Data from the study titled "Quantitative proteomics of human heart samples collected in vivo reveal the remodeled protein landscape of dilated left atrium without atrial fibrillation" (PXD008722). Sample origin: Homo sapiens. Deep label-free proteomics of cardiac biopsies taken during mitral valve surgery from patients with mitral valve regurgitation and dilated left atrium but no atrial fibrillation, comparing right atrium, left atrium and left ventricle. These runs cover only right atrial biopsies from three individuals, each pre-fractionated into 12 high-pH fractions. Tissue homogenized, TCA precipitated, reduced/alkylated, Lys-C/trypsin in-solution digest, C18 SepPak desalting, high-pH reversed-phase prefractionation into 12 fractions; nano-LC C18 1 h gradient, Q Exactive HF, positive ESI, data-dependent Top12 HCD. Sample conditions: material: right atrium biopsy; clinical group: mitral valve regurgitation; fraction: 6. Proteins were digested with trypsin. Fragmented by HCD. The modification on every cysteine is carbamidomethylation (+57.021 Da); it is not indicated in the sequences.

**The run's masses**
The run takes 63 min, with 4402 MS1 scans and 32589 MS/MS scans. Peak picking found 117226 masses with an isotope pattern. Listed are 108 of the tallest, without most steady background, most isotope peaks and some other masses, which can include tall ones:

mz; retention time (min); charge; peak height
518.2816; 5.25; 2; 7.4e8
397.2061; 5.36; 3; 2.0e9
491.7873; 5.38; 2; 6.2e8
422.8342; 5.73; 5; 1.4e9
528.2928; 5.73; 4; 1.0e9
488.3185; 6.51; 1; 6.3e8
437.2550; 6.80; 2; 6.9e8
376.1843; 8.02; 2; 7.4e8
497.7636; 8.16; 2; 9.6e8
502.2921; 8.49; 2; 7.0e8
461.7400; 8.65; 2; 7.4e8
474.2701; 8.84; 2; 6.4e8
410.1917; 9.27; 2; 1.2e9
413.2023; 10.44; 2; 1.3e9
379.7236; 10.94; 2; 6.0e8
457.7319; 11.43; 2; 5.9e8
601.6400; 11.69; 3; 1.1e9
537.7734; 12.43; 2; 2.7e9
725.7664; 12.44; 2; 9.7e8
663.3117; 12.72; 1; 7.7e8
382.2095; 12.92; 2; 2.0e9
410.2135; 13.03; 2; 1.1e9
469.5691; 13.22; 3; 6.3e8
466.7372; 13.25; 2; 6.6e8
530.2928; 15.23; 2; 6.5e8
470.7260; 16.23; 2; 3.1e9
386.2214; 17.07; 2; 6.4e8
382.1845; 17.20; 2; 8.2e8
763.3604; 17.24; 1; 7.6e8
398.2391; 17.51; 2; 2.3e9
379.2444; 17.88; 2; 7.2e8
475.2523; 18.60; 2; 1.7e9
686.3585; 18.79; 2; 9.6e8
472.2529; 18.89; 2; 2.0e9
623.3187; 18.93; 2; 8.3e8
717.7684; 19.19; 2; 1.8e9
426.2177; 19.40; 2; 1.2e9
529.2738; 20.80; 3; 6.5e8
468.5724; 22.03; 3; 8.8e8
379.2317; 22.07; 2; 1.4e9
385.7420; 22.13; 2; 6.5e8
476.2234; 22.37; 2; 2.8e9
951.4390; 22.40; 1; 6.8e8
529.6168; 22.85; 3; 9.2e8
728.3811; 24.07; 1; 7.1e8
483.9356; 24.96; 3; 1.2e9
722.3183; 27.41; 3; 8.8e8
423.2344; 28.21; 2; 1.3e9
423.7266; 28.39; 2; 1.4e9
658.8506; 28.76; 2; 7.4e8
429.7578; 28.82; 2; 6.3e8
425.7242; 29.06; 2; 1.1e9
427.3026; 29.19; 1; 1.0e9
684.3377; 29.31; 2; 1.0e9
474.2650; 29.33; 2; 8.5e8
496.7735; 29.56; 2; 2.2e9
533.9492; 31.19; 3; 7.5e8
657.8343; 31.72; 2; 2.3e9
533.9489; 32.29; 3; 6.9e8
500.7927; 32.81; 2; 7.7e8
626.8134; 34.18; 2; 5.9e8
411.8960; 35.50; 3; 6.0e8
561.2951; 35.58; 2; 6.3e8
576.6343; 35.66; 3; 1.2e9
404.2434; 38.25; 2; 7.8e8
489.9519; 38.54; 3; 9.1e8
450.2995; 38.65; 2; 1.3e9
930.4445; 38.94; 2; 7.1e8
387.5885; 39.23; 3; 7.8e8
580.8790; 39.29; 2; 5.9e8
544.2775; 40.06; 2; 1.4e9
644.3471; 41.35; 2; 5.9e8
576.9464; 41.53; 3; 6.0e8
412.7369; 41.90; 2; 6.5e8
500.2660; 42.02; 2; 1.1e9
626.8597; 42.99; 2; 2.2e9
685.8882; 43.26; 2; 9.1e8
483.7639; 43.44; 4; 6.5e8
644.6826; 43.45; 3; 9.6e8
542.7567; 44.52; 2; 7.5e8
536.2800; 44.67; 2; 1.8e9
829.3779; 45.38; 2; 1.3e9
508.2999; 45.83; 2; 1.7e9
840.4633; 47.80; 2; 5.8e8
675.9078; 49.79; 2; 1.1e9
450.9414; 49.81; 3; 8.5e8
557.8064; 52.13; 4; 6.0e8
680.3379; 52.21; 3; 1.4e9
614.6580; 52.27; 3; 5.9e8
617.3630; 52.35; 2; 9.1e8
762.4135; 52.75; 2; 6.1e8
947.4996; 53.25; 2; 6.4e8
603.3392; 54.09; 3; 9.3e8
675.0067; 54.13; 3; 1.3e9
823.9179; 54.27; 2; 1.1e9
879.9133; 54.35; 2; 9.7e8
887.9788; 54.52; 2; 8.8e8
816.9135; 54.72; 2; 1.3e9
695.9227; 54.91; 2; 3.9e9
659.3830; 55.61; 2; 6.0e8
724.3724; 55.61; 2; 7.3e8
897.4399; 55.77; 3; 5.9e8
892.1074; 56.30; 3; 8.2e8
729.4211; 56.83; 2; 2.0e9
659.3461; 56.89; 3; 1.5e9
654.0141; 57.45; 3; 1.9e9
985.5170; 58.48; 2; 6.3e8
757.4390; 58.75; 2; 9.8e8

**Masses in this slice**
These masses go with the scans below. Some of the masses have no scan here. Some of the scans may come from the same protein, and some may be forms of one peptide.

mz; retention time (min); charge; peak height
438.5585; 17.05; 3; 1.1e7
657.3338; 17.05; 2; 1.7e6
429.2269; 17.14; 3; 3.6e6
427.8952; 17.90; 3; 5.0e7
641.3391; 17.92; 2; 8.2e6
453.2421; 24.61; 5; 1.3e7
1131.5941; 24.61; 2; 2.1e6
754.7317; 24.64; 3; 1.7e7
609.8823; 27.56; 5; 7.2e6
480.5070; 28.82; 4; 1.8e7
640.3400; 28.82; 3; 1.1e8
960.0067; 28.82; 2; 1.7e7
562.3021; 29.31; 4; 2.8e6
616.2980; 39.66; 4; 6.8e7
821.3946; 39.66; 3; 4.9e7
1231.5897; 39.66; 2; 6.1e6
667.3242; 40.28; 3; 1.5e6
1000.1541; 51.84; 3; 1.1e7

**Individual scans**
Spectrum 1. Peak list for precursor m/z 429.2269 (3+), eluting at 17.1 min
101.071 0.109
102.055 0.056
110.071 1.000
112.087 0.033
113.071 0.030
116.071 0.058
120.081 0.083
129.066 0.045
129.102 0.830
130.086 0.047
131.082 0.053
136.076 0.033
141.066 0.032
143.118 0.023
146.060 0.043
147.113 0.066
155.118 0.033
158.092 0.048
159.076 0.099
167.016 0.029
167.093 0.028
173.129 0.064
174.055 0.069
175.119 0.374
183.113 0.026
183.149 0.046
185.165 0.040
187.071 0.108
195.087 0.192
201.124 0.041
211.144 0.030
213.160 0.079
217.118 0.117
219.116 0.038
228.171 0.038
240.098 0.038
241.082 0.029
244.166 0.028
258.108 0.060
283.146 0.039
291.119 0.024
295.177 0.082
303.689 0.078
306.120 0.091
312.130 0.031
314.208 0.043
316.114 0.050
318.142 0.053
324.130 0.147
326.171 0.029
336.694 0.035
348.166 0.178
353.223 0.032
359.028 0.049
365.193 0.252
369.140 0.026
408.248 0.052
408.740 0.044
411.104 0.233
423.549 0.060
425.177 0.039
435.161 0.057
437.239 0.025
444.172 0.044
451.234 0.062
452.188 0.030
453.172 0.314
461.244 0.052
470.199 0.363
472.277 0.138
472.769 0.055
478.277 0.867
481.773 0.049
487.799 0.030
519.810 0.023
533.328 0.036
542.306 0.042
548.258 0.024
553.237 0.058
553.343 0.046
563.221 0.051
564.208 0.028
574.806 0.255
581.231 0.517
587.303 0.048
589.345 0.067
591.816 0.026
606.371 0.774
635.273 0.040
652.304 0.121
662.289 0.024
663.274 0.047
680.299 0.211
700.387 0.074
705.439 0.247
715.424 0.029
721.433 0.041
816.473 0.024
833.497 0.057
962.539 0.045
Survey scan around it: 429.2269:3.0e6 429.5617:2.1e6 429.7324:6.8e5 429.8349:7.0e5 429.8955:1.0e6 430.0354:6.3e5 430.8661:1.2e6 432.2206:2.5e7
Annotated peaks: y1 (175.119), y2 (365.193), y3 (478.277), y4 (606.371), y4(2+) (303.689), y5 (705.439), y5(2+) (353.223), y6 (833.497), y7 (962.539), y7(2+) (481.773), y9(2+) (574.806), b2 (195.087), b3 (324.130), b4 (453.172), b5 (581.231), b5(2+) (291.119), b6 (680.299), b8(2+) (461.244), y1-17 (158.092), y2-17 (348.166), y4-17 (589.345), y4-17(2+) (295.177), y6-17 (816.473), y6-17(2+) (408.740), y7-18(2+) (472.769), b3-18 (306.120), b4-18 (435.161), b5-18 (563.221), b5-17 (564.208), b6-18 (662.289), b6-17 (663.274), a2 (167.093), a4 (425.177), a5 (553.237), a6 (652.304), parent-17(3+) (423.549), internal GE-28 (159.076), internal GE (187.071), internal VK (228.171), internal EQ-18 (240.098), internal EQ (258.108), internal GEE (316.114), internal GEEQ (444.172), imm. Q (101.071), imm. E (102.055), imm. H (110.071), imm. R-17 (112.087)
Shortlist:
1. HGEEQVKIW[+3.9949]R	strong, 90%
Source protein: Phosphoglycerate mutase 2 (PGAM2, P15259)

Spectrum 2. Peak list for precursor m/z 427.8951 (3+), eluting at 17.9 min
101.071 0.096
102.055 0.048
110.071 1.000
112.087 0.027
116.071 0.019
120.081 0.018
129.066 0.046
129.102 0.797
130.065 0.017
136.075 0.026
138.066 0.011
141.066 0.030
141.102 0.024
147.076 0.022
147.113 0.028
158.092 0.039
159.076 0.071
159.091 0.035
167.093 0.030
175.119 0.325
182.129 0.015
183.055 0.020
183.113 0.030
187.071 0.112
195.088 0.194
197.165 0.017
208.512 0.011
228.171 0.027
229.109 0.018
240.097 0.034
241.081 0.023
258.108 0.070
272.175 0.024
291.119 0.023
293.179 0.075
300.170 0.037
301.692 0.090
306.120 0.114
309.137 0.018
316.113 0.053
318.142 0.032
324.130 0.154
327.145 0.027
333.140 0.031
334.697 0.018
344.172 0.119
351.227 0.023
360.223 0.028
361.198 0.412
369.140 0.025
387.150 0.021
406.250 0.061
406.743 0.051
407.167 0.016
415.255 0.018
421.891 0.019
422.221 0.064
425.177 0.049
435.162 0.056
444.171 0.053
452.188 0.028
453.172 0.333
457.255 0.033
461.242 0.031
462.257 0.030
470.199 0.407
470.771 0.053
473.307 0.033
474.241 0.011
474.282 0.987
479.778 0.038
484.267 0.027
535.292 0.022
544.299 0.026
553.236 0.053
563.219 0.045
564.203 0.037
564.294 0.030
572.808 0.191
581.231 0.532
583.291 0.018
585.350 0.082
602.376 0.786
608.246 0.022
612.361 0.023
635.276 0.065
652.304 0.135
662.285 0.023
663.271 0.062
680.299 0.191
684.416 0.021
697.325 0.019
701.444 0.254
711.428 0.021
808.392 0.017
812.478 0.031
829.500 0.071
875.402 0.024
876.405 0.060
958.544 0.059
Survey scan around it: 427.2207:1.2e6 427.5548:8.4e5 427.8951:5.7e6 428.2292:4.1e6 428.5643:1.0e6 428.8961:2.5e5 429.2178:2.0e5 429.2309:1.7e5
Compared with scan 1, the neutral mass is about 4.00 Da lighter. The peaks in common include that scan's b2, b3, b4, b5, b5(2+), b6, b8(2+) and y1. Moved by the same mass, divided by the ion's charge: scan 1's y2 to 361.198, y3 to 474.282, y4 to 602.376, y4(2+) to 301.692, y5 to 701.444.
Annotated peaks: y1 (175.119), y2 (361.198), y3 (474.282), y4 (602.376), y4(2+) (301.692), y5 (701.444), y5(2+) (351.227), y6 (829.500), y6(2+) (415.255), y7 (958.544), y7(2+) (479.778), y8(2+) (544.299), y9(2+) (572.808), b2 (195.088), b3 (324.130), b4 (453.172), b5 (581.231), b5(2+) (291.119), b6 (680.299), b7 (808.392), b8(2+) (461.242), y1-17 (158.092), y2-17 (344.172), y3-17 (457.255), y4-17 (585.350), y4-17(2+) (293.179), y5-17 (684.416), y6-17 (812.478), y6-17(2+) (406.743), y7-18(2+) (470.771), y8-18(2+) (535.292), y9-17(2+) (564.294), b3-18 (306.120), b4-18 (435.162), b5-18 (563.219), b5-17 (564.203), b6-18 (662.285), b6-17 (663.271), a2 (167.093), a4 (425.177), a5 (553.236), a6 (652.304), parent-18(3+) (421.891), parent-17(3+) (422.221), internal GE-28 (159.076), internal GE (187.071), internal VK (228.171), internal EQ-18 (240.097), internal EQ (258.108), internal IW-28 (272.175), internal IW (300.170), internal GEE (316.113), internal EEQ-18 (369.140), internal EEQ (387.150), internal GEEQ (444.171), imm. Q (101.071), imm. E (102.055), imm. H (110.071), imm. R-17 (112.087), imm. W (159.091)
Shortlist:
1. HGEEQVKIWR	very strong, 99%
Source protein: Phosphoglycerate mutase 2 (PGAM2, P15259)

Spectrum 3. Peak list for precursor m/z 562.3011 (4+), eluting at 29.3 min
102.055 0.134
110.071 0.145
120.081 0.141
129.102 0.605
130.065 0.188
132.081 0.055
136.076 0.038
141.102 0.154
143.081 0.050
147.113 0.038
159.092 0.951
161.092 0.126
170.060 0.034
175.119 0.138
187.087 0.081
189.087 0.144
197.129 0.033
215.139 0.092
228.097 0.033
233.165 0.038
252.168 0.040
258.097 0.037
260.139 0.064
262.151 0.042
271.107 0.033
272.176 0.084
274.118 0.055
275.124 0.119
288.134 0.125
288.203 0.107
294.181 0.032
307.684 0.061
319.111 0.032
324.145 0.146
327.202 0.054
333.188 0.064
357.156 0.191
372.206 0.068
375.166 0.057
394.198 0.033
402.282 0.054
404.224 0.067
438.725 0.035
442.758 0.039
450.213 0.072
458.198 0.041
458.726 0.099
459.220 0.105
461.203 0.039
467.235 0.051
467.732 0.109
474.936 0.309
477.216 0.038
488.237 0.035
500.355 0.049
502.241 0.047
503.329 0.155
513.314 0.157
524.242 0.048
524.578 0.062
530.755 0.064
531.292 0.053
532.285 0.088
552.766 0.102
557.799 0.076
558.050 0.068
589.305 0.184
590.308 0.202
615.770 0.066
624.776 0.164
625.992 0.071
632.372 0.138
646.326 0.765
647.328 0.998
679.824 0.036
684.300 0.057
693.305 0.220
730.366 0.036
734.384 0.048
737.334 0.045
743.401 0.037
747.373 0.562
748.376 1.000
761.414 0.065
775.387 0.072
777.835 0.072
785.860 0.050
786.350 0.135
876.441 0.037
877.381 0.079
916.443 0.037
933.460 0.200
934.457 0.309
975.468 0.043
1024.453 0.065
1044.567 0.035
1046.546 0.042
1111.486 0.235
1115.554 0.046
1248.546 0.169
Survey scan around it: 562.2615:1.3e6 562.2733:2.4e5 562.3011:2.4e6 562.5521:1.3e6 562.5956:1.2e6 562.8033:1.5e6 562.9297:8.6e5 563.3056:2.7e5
Annotated peaks: y1 (147.113), y3 (402.282), y4 (503.329), y4(2+) (252.168), y5 (632.372), y6 (761.414), y7 (876.441), y7(2+) (438.725), y8 (933.460), y8(2+) (467.235), y9 (1046.546), y13(2+) (775.387), y16(3+) (625.992), y1-18 (129.102), y5-18(2+) (307.684), y6-18(2+) (372.206), y8-17 (916.443), y8-17(2+) (458.726), b13-18(2+) (734.384), a1 (102.055), a2 (215.139), parent-18(4+) (557.799), parent-17(4+) (558.050), imm. F (120.081)
Shortlist:
1. ELKPTKPMQFLGDEETVRK	strong, 90%
Source protein: Phosphoglycerate mutase 2 (PGAM2, P15259)

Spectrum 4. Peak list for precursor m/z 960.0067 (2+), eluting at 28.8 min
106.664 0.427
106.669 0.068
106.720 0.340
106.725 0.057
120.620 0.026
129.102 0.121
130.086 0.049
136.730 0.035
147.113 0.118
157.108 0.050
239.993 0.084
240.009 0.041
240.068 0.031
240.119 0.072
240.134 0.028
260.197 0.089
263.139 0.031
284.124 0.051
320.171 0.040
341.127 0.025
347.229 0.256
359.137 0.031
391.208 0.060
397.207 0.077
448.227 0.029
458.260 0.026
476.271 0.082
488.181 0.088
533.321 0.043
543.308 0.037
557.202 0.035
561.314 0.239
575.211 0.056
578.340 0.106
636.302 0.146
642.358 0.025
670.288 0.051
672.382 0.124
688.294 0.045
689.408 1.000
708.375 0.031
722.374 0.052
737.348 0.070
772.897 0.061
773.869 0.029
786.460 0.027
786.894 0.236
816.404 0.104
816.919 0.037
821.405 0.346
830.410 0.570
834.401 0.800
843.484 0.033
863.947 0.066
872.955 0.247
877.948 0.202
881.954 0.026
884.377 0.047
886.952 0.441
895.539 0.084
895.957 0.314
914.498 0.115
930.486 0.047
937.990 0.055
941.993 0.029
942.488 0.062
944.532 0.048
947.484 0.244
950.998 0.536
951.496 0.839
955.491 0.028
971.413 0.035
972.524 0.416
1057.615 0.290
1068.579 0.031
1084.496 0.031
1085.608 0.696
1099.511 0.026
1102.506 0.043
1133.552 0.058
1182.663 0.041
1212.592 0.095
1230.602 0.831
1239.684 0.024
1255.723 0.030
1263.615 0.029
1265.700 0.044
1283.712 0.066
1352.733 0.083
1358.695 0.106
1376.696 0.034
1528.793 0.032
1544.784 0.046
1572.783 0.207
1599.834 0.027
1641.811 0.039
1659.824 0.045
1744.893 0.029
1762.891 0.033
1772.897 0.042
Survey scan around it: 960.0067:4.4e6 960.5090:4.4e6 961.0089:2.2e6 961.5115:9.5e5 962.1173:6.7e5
Annotated peaks: y1 (147.113), y2 (260.197), y3 (347.229), y4 (476.271), y5 (636.302), y6 (737.348), y7 (834.401), y8 (947.484), y10 (1133.552), y11 (1230.602), y12 (1358.695), y14 (1528.793), y15 (1599.834), y16 (1762.891), y16(2+) (881.954), b2 (320.171), b3 (391.208), b4 (448.227), b5 (561.314), b6 (689.408), b7 (786.460), b8 (843.484), b9 (972.524), b10 (1085.608), b10(2+) (543.308), b11 (1182.663), b12 (1283.712), b12(2+) (642.358), b13(2+) (722.374), b14 (1572.783), b14(2+) (786.894), b15 (1659.824), b15(2+) (830.410), b16 (1772.897), b16(2+) (886.952), y1-18 (129.102), y1-17 (130.086), y4-18 (458.260), y11-18 (1212.592), y16-18 (1744.893), y16-18(2+) (872.955), b6-17 (672.382), b9-17 (955.491), b10-17 (1068.579), b12-18 (1265.700), b15-18 (1641.811), b15-18(2+) (821.405), b16-18(2+) (877.948), a5 (533.321), a9 (944.532), a10 (1057.615), a14 (1544.784), parent-18(2+) (950.998), parent-17(2+) (951.496), internal PGE (284.124), internal PTC-18 (341.127), internal PTC (359.137), internal PGEL (397.207), internal PTCE (488.181), internal PTCES (575.211), internal PTCESL (688.294)
Shortlist:
1. RYAGLKPGELPTCESLK	very strong, 99%
Source protein: Phosphoglycerate mutase 2 (PGAM2, P15259)

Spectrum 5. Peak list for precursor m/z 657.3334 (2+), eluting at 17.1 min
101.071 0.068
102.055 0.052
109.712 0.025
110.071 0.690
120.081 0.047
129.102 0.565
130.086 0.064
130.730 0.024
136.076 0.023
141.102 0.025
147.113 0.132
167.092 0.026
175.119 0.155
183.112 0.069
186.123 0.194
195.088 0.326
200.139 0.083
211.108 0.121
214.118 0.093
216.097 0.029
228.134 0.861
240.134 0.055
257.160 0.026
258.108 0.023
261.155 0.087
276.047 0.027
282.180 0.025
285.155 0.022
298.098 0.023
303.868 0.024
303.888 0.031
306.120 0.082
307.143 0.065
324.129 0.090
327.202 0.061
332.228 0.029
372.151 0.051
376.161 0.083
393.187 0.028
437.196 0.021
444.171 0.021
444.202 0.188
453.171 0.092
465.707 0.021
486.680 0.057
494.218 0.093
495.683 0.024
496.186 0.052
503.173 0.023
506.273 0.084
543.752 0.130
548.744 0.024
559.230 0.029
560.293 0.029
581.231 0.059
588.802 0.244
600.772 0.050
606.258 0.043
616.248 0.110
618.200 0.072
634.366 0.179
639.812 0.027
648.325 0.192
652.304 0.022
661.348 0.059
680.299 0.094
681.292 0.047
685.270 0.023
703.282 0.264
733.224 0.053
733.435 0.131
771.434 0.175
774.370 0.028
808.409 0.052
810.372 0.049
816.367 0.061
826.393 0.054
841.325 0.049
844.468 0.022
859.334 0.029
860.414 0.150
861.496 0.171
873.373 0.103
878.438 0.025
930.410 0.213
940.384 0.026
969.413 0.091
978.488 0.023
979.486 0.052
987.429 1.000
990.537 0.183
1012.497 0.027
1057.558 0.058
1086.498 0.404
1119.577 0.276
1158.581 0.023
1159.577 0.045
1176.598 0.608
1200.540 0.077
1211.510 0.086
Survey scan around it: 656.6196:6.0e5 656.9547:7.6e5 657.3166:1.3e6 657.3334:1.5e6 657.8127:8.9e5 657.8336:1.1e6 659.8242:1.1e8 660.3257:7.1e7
Against scan 2, the neutral mass is about 31.99 Da heavier. Shared peaks include that scan's b2, b3, b4, b5, b6 and y1. Moved by the same mass: scan 2's y2 to 393.187, y3 to 506.273, y4 to 634.366, y5 to 733.435, y6 to 861.496.
Annotated peaks: y1 (175.119), y2 (393.187), y3 (506.273), y4 (634.366), y5 (733.435), y6 (861.496), y7 (990.537), y8 (1119.577), y8(2+) (560.293), y9 (1176.598), y9(2+) (588.802), b2 (195.088), b3 (324.129), b4 (453.171), b5 (581.231), b6 (680.299), y2-17 (376.161), y6-17 (844.468), y9-18 (1158.581), y9-17 (1159.577), b3-18 (306.120), a2 (167.092), a6 (652.304), parent-18(2+) (648.325), internal GEEQ (444.171), imm. Q (101.071), imm. E (102.055), imm. H (110.071)
Shortlist:
1. HGEEQVKIW[+31.9898]R	strong, 90%
Source protein: Phosphoglycerate mutase 2 (PGAM2, P15259)

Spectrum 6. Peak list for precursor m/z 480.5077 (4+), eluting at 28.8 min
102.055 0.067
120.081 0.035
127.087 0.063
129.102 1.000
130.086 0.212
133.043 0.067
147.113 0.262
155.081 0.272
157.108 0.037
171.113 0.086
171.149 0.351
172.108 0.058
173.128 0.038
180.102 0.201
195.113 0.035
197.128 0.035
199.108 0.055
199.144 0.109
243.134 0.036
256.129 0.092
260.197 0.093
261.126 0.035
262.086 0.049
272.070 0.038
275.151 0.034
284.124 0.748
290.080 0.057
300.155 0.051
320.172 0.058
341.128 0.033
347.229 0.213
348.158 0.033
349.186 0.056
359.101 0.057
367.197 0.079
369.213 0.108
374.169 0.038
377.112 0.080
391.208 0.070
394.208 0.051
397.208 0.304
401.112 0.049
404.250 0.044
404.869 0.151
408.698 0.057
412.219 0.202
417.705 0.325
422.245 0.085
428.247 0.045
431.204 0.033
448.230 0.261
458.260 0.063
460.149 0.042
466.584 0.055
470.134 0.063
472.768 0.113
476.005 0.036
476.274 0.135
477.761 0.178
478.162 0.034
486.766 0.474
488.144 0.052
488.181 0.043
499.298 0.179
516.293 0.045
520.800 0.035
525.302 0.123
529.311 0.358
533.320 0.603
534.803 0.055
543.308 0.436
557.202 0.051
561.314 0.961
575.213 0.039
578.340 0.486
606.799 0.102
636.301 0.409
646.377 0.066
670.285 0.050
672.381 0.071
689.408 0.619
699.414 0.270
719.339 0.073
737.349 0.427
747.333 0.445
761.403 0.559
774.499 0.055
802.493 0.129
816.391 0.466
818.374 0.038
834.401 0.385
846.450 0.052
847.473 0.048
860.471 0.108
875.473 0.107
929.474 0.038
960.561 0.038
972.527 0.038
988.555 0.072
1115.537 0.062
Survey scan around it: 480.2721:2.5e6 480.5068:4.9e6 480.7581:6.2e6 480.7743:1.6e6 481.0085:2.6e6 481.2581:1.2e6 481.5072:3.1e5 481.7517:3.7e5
The same neutral mass as scan 4, in a different charge state and at about the same time. Recurring here: scan 4's b10(2+), y1, y2, y3, y4, y5, y6 and y7.
Annotated peaks: y1 (147.113), y2 (260.197), y3 (347.229), y4 (476.274), y5 (636.301), y6 (737.349), y7 (834.401), y7(2+) (417.705), b2 (320.172), b3 (391.208), b4 (448.230), b5 (561.314), b6 (689.408), b8(2+) (422.245), b9 (972.527), b9(2+) (486.766), b10(2+) (543.308), y1-18 (129.102), y1-17 (130.086), y4-18 (458.260), y6-18 (719.339), y7-18 (816.391), y7-18(2+) (408.698), y8-18 (929.474), y10-18 (1115.537), y11-18(2+) (606.799), b4-17 (431.204), b6-17 (672.381), b9-18(2+) (477.761), a5 (533.320), parent-18(4+) (476.005), internal PG-28 (127.087), internal PG (155.081), internal GL (171.113), internal PT (199.108), internal EL (243.134), internal TC (262.086), internal CE-18 (272.070), internal PGE (284.124), internal CE (290.080), internal GEL (300.155), internal CES-18 (359.101), internal CES (377.112), internal PGEL (397.208), internal KPGE (412.219), internal TCES (478.162), internal PTCE (488.181), internal PTCES (575.213), imm. E (102.055), imm. C(cam) (133.043)
Shortlist:
1. RYAGLKPGELPTCESLK	very strong, 99%
Source protein: Phosphoglycerate mutase 2 (PGAM2, P15259)

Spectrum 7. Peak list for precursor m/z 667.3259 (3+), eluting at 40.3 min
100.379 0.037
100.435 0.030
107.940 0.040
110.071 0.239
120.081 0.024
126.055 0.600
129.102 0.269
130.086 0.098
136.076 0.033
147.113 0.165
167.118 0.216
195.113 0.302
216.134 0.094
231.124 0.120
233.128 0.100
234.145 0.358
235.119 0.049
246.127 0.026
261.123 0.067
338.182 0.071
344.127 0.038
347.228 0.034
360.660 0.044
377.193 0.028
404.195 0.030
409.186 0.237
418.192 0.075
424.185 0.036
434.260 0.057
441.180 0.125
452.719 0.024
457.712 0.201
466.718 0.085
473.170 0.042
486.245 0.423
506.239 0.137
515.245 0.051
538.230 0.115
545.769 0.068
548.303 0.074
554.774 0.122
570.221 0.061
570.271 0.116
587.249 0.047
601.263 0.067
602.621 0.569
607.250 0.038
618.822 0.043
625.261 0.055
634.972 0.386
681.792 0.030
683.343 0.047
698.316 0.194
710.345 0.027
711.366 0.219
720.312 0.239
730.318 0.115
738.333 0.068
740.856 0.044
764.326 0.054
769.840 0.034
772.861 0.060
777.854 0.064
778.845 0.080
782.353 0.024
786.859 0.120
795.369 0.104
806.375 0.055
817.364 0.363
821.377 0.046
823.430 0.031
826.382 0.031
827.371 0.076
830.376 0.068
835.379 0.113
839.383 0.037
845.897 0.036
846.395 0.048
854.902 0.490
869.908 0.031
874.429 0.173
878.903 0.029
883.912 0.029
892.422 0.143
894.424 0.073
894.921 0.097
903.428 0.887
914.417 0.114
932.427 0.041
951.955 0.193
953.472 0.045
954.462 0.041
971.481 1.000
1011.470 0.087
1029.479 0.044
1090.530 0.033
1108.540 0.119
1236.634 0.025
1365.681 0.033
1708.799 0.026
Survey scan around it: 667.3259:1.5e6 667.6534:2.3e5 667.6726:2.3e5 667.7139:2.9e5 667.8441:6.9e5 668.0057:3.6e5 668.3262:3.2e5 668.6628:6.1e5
Annotated peaks: y1 (147.113), y2 (234.145), y3 (347.228), y4 (434.260), y5 (548.303), y6 (711.366), y7 (874.429), y8 (971.481), y8(2+) (486.245), y9 (1108.540), y9(2+) (554.774), y10 (1236.634), y10(2+) (618.822), y11 (1365.681), y11(2+) (683.343), y12(2+) (740.856), y13(2+) (806.375), y14 (1708.799), y14(2+) (854.902), y14(3+) (570.271), y15(2+) (903.428), y15(3+) (602.621), y16(2+) (951.955), y16(3+) (634.972), b2 (195.113), b7 (764.326), b8 (892.422), b9 (1029.479), b9(2+) (515.245), b14(2+) (827.371), b15(2+) (883.912), y1-18 (129.102), y1-17 (130.086), y2-18 (216.134), y8-18 (953.472), y8-17 (954.462), y9-18 (1090.530), y9-18(2+) (545.769), y14-18(2+) (845.897), y14-17(2+) (846.395), y15-18(2+) (894.424), y15-17(2+) (894.921), b9-18 (1011.470), b9-18(2+) (506.239), a2 (167.118), internal PY-28 (233.128), internal HP (235.119), internal PY (261.123), internal PMD (344.127), internal PYY (424.185), internal YYN (441.180), internal PMDE (473.170), internal PYYN (538.230), internal PPMDE (570.221), internal PMDEK (601.263), internal PYYNS (625.261), internal PPMDEK (698.316), imm. H (110.071), imm. Y (136.076)
Shortlist:
1. PPPPMDEKHPYYNSISK	very strong, 99%
Source protein: Phosphoglycerate mutase 2 (PGAM2, P15259)

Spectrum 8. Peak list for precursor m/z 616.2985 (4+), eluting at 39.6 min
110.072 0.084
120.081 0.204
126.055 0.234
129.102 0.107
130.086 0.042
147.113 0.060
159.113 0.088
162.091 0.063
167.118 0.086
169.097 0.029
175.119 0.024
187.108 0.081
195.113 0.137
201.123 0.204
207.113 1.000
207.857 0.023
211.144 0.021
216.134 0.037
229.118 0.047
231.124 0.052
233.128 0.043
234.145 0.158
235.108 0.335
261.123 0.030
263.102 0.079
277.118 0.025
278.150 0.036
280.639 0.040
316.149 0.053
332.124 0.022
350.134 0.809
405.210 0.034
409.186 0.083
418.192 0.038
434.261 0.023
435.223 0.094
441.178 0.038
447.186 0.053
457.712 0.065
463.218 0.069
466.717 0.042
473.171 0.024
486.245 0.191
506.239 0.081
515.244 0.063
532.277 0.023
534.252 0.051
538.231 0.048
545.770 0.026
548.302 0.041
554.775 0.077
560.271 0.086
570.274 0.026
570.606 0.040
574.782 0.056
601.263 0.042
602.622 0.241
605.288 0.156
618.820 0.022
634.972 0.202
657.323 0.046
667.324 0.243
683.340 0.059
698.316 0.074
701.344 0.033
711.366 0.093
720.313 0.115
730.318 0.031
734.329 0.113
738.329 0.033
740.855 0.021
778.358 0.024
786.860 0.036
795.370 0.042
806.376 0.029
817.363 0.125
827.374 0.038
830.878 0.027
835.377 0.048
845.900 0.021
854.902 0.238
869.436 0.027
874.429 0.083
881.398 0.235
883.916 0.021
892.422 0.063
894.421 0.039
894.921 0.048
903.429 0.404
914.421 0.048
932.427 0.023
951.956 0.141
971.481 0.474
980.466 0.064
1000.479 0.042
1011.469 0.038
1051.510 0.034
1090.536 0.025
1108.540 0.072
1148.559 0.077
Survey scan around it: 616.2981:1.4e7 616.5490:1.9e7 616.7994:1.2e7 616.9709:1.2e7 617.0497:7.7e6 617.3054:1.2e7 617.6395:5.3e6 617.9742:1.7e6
Relative to scan 7, this peptide measures about 462.21 Da heavier. The peaks in common include scan 7's y12(2+), y13(2+), y14(2+), y14(3+), y15(2+), y15(3+), y16(2+) and y16(3+). Shifted by that mass: that scan's b2 to 657.323 (b6 here).
Annotated peaks: y1 (147.113), y2 (234.145), y4 (434.261), y5 (548.302), y6 (711.366), y7 (874.429), y8 (971.481), y8(2+) (486.245), y9 (1108.540), y9(2+) (554.775), y10(2+) (618.820), y11(2+) (683.340), y12(2+) (740.855), y13(2+) (806.376), y14(2+) (854.902), y14(3+) (570.274), y15(2+) (903.429), y15(3+) (602.622), y16(2+) (951.956), y16(3+) (634.972), y17(2+) (1000.479), y17(3+) (667.324), b2 (235.108), b3 (350.134), b4 (463.218), b5 (560.271), b6 (657.323), y1-18 (129.102), y1-17 (130.086), y2-18 (216.134), y9-18 (1090.536), y9-18(2+) (545.770), y14-18(2+) (845.900), y15-18(2+) (894.421), y15-17(2+) (894.921), b3-18 (332.124), a2 (207.113), a4 (435.223), a5 (532.277), internal PP-28 (167.118), internal PP (195.113), internal SI (201.123), internal IP (211.144), internal DI (229.118), internal PY-28 (233.128), internal PY (261.123), internal FD (263.102), internal YYN (441.178), internal PMDE (473.171), internal PYYN (538.231), internal PMDEK (601.263), internal PPMDEK (698.316), imm. H (110.072), imm. F (120.081), y14(3+)+i (570.606)
Shortlist:
1. SFDIPPPPMDEKHPYYNSISK	very strong, 99%
Source protein: Phosphoglycerate mutase 2 (PGAM2, P15259)
Another precursor seems to contribute: SVEVAAGSPAVFEAETER (3+, m/z 616.97): y1 (175.119), b2 (187.108), b3 (316.149), y3 (405.210), y4 (534.252), y5 (605.288), b8 (701.344), y6 (734.329), b10 (869.436), y7 (881.398), y8 (980.466), y9 (1051.510), y10 (1148.559)

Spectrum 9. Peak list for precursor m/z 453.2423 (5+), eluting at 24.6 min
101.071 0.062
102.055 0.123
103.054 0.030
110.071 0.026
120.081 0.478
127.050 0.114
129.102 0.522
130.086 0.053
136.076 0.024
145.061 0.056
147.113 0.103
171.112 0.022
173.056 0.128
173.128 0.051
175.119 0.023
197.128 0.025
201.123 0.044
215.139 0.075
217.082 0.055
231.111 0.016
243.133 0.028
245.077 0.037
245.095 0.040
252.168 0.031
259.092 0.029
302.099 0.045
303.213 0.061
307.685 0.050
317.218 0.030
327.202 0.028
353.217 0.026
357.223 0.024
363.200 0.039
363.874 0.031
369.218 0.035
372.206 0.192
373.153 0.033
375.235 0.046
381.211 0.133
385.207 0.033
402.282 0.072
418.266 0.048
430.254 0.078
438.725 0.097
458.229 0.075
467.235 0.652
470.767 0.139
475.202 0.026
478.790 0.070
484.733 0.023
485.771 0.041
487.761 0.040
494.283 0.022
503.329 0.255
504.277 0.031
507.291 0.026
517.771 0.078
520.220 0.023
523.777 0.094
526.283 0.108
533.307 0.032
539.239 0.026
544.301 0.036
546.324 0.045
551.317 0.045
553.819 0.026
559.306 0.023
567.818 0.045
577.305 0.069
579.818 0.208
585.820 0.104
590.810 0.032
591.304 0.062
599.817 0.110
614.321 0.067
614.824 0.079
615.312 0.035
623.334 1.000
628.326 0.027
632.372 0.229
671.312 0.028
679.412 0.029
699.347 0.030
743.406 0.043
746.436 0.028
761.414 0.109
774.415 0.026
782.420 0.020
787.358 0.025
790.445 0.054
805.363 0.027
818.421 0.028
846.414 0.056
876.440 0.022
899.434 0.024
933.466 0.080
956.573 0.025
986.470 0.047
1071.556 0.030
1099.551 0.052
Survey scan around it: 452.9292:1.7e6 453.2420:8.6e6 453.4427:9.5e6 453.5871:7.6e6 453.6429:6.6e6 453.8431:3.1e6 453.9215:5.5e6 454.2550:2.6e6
Against scan 3, the neutral mass is about 16.00 Da heavier. Recurring here: scan 3's y4, y4(2+), y5, y6, y7, y7(2+), y8 and y8(2+).
Annotated peaks: y1 (147.113), y2 (303.213), y3 (402.282), y4 (503.329), y4(2+) (252.168), y5 (632.372), y6 (761.414), y6(2+) (381.211), y7 (876.440), y7(2+) (438.725), y8 (933.466), y8(2+) (467.235), y9(2+) (523.777), b2 (243.133), y1-18 (129.102), y1-17 (130.086), y5-18(2+) (307.685), y6-18 (743.406), y6-18(2+) (372.206), y8-18(2+) (458.229), b3-18 (353.217), b5-18 (551.317), b6-18 (679.412), b9-18(2+) (526.283), b10-18(2+) (599.817), a1 (102.055), a2 (215.139), internal GD-28 (145.061), internal LG (171.112), internal GD (173.056), internal TV-28 (173.128), internal TV (201.123), internal DE-28 (217.082), internal DE (245.077), internal PM[+15.9949] (245.095), internal EE (259.092), internal GDE (302.099), internal KPT (327.202), internal TVR (357.223), internal PM[+15.9949]Q (373.153), internal PM[+15.9949]QF (520.220), internal PTKPM[+15.9949]Q (699.347), imm. Q (101.071), imm. F (120.081)
Shortlist:
1. ELKPTKPM[+15.9949]QFLGDEETVRK	very strong, 99%
Source protein: Phosphoglycerate mutase 2 (PGAM2, P15259)

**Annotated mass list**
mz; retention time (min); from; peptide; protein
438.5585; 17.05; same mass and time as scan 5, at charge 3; HGEEQVKIW[+31.9898]R; PGAM2
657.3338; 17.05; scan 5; HGEEQVKIW[+31.9898]R; PGAM2
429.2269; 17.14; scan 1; HGEEQVKIW[+3.9949]R; PGAM2
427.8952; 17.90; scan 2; HGEEQVKIWR; PGAM2
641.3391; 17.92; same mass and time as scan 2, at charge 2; HGEEQVKIWR; PGAM2
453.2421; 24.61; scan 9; ELKPTKPM[+15.9949]QFLGDEETVRK; PGAM2
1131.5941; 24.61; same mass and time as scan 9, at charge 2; ELKPTKPM[+15.9949]QFLGDEETVRK; PGAM2
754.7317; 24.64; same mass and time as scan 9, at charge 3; ELKPTKPM[+15.9949]QFLGDEETVRK; PGAM2
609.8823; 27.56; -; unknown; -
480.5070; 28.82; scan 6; RYAGLKPGELPTCESLK; PGAM2
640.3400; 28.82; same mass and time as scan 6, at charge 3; RYAGLKPGELPTCESLK; PGAM2
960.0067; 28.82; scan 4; RYAGLKPGELPTCESLK; PGAM2
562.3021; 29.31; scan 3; ELKPTKPMQFLGDEETVRK; PGAM2
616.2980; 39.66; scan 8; SFDIPPPPMDEKHPYYNSISK; PGAM2
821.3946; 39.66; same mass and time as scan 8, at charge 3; SFDIPPPPMDEKHPYYNSISK; PGAM2
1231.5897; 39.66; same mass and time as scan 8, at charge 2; SFDIPPPPMDEKHPYYNSISK; PGAM2
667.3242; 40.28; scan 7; PPPPMDEKHPYYNSISK; PGAM2
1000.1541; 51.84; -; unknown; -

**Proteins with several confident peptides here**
- Scans 1, 2, 3, 4, 5, 6, 7, 8 and 9: 5 peptides of Phosphoglycerate mutase 2 (PGAM2, P15259). These scans cover residues 107-116, 118-138, 141-157 and 223-241 of its 253 residues.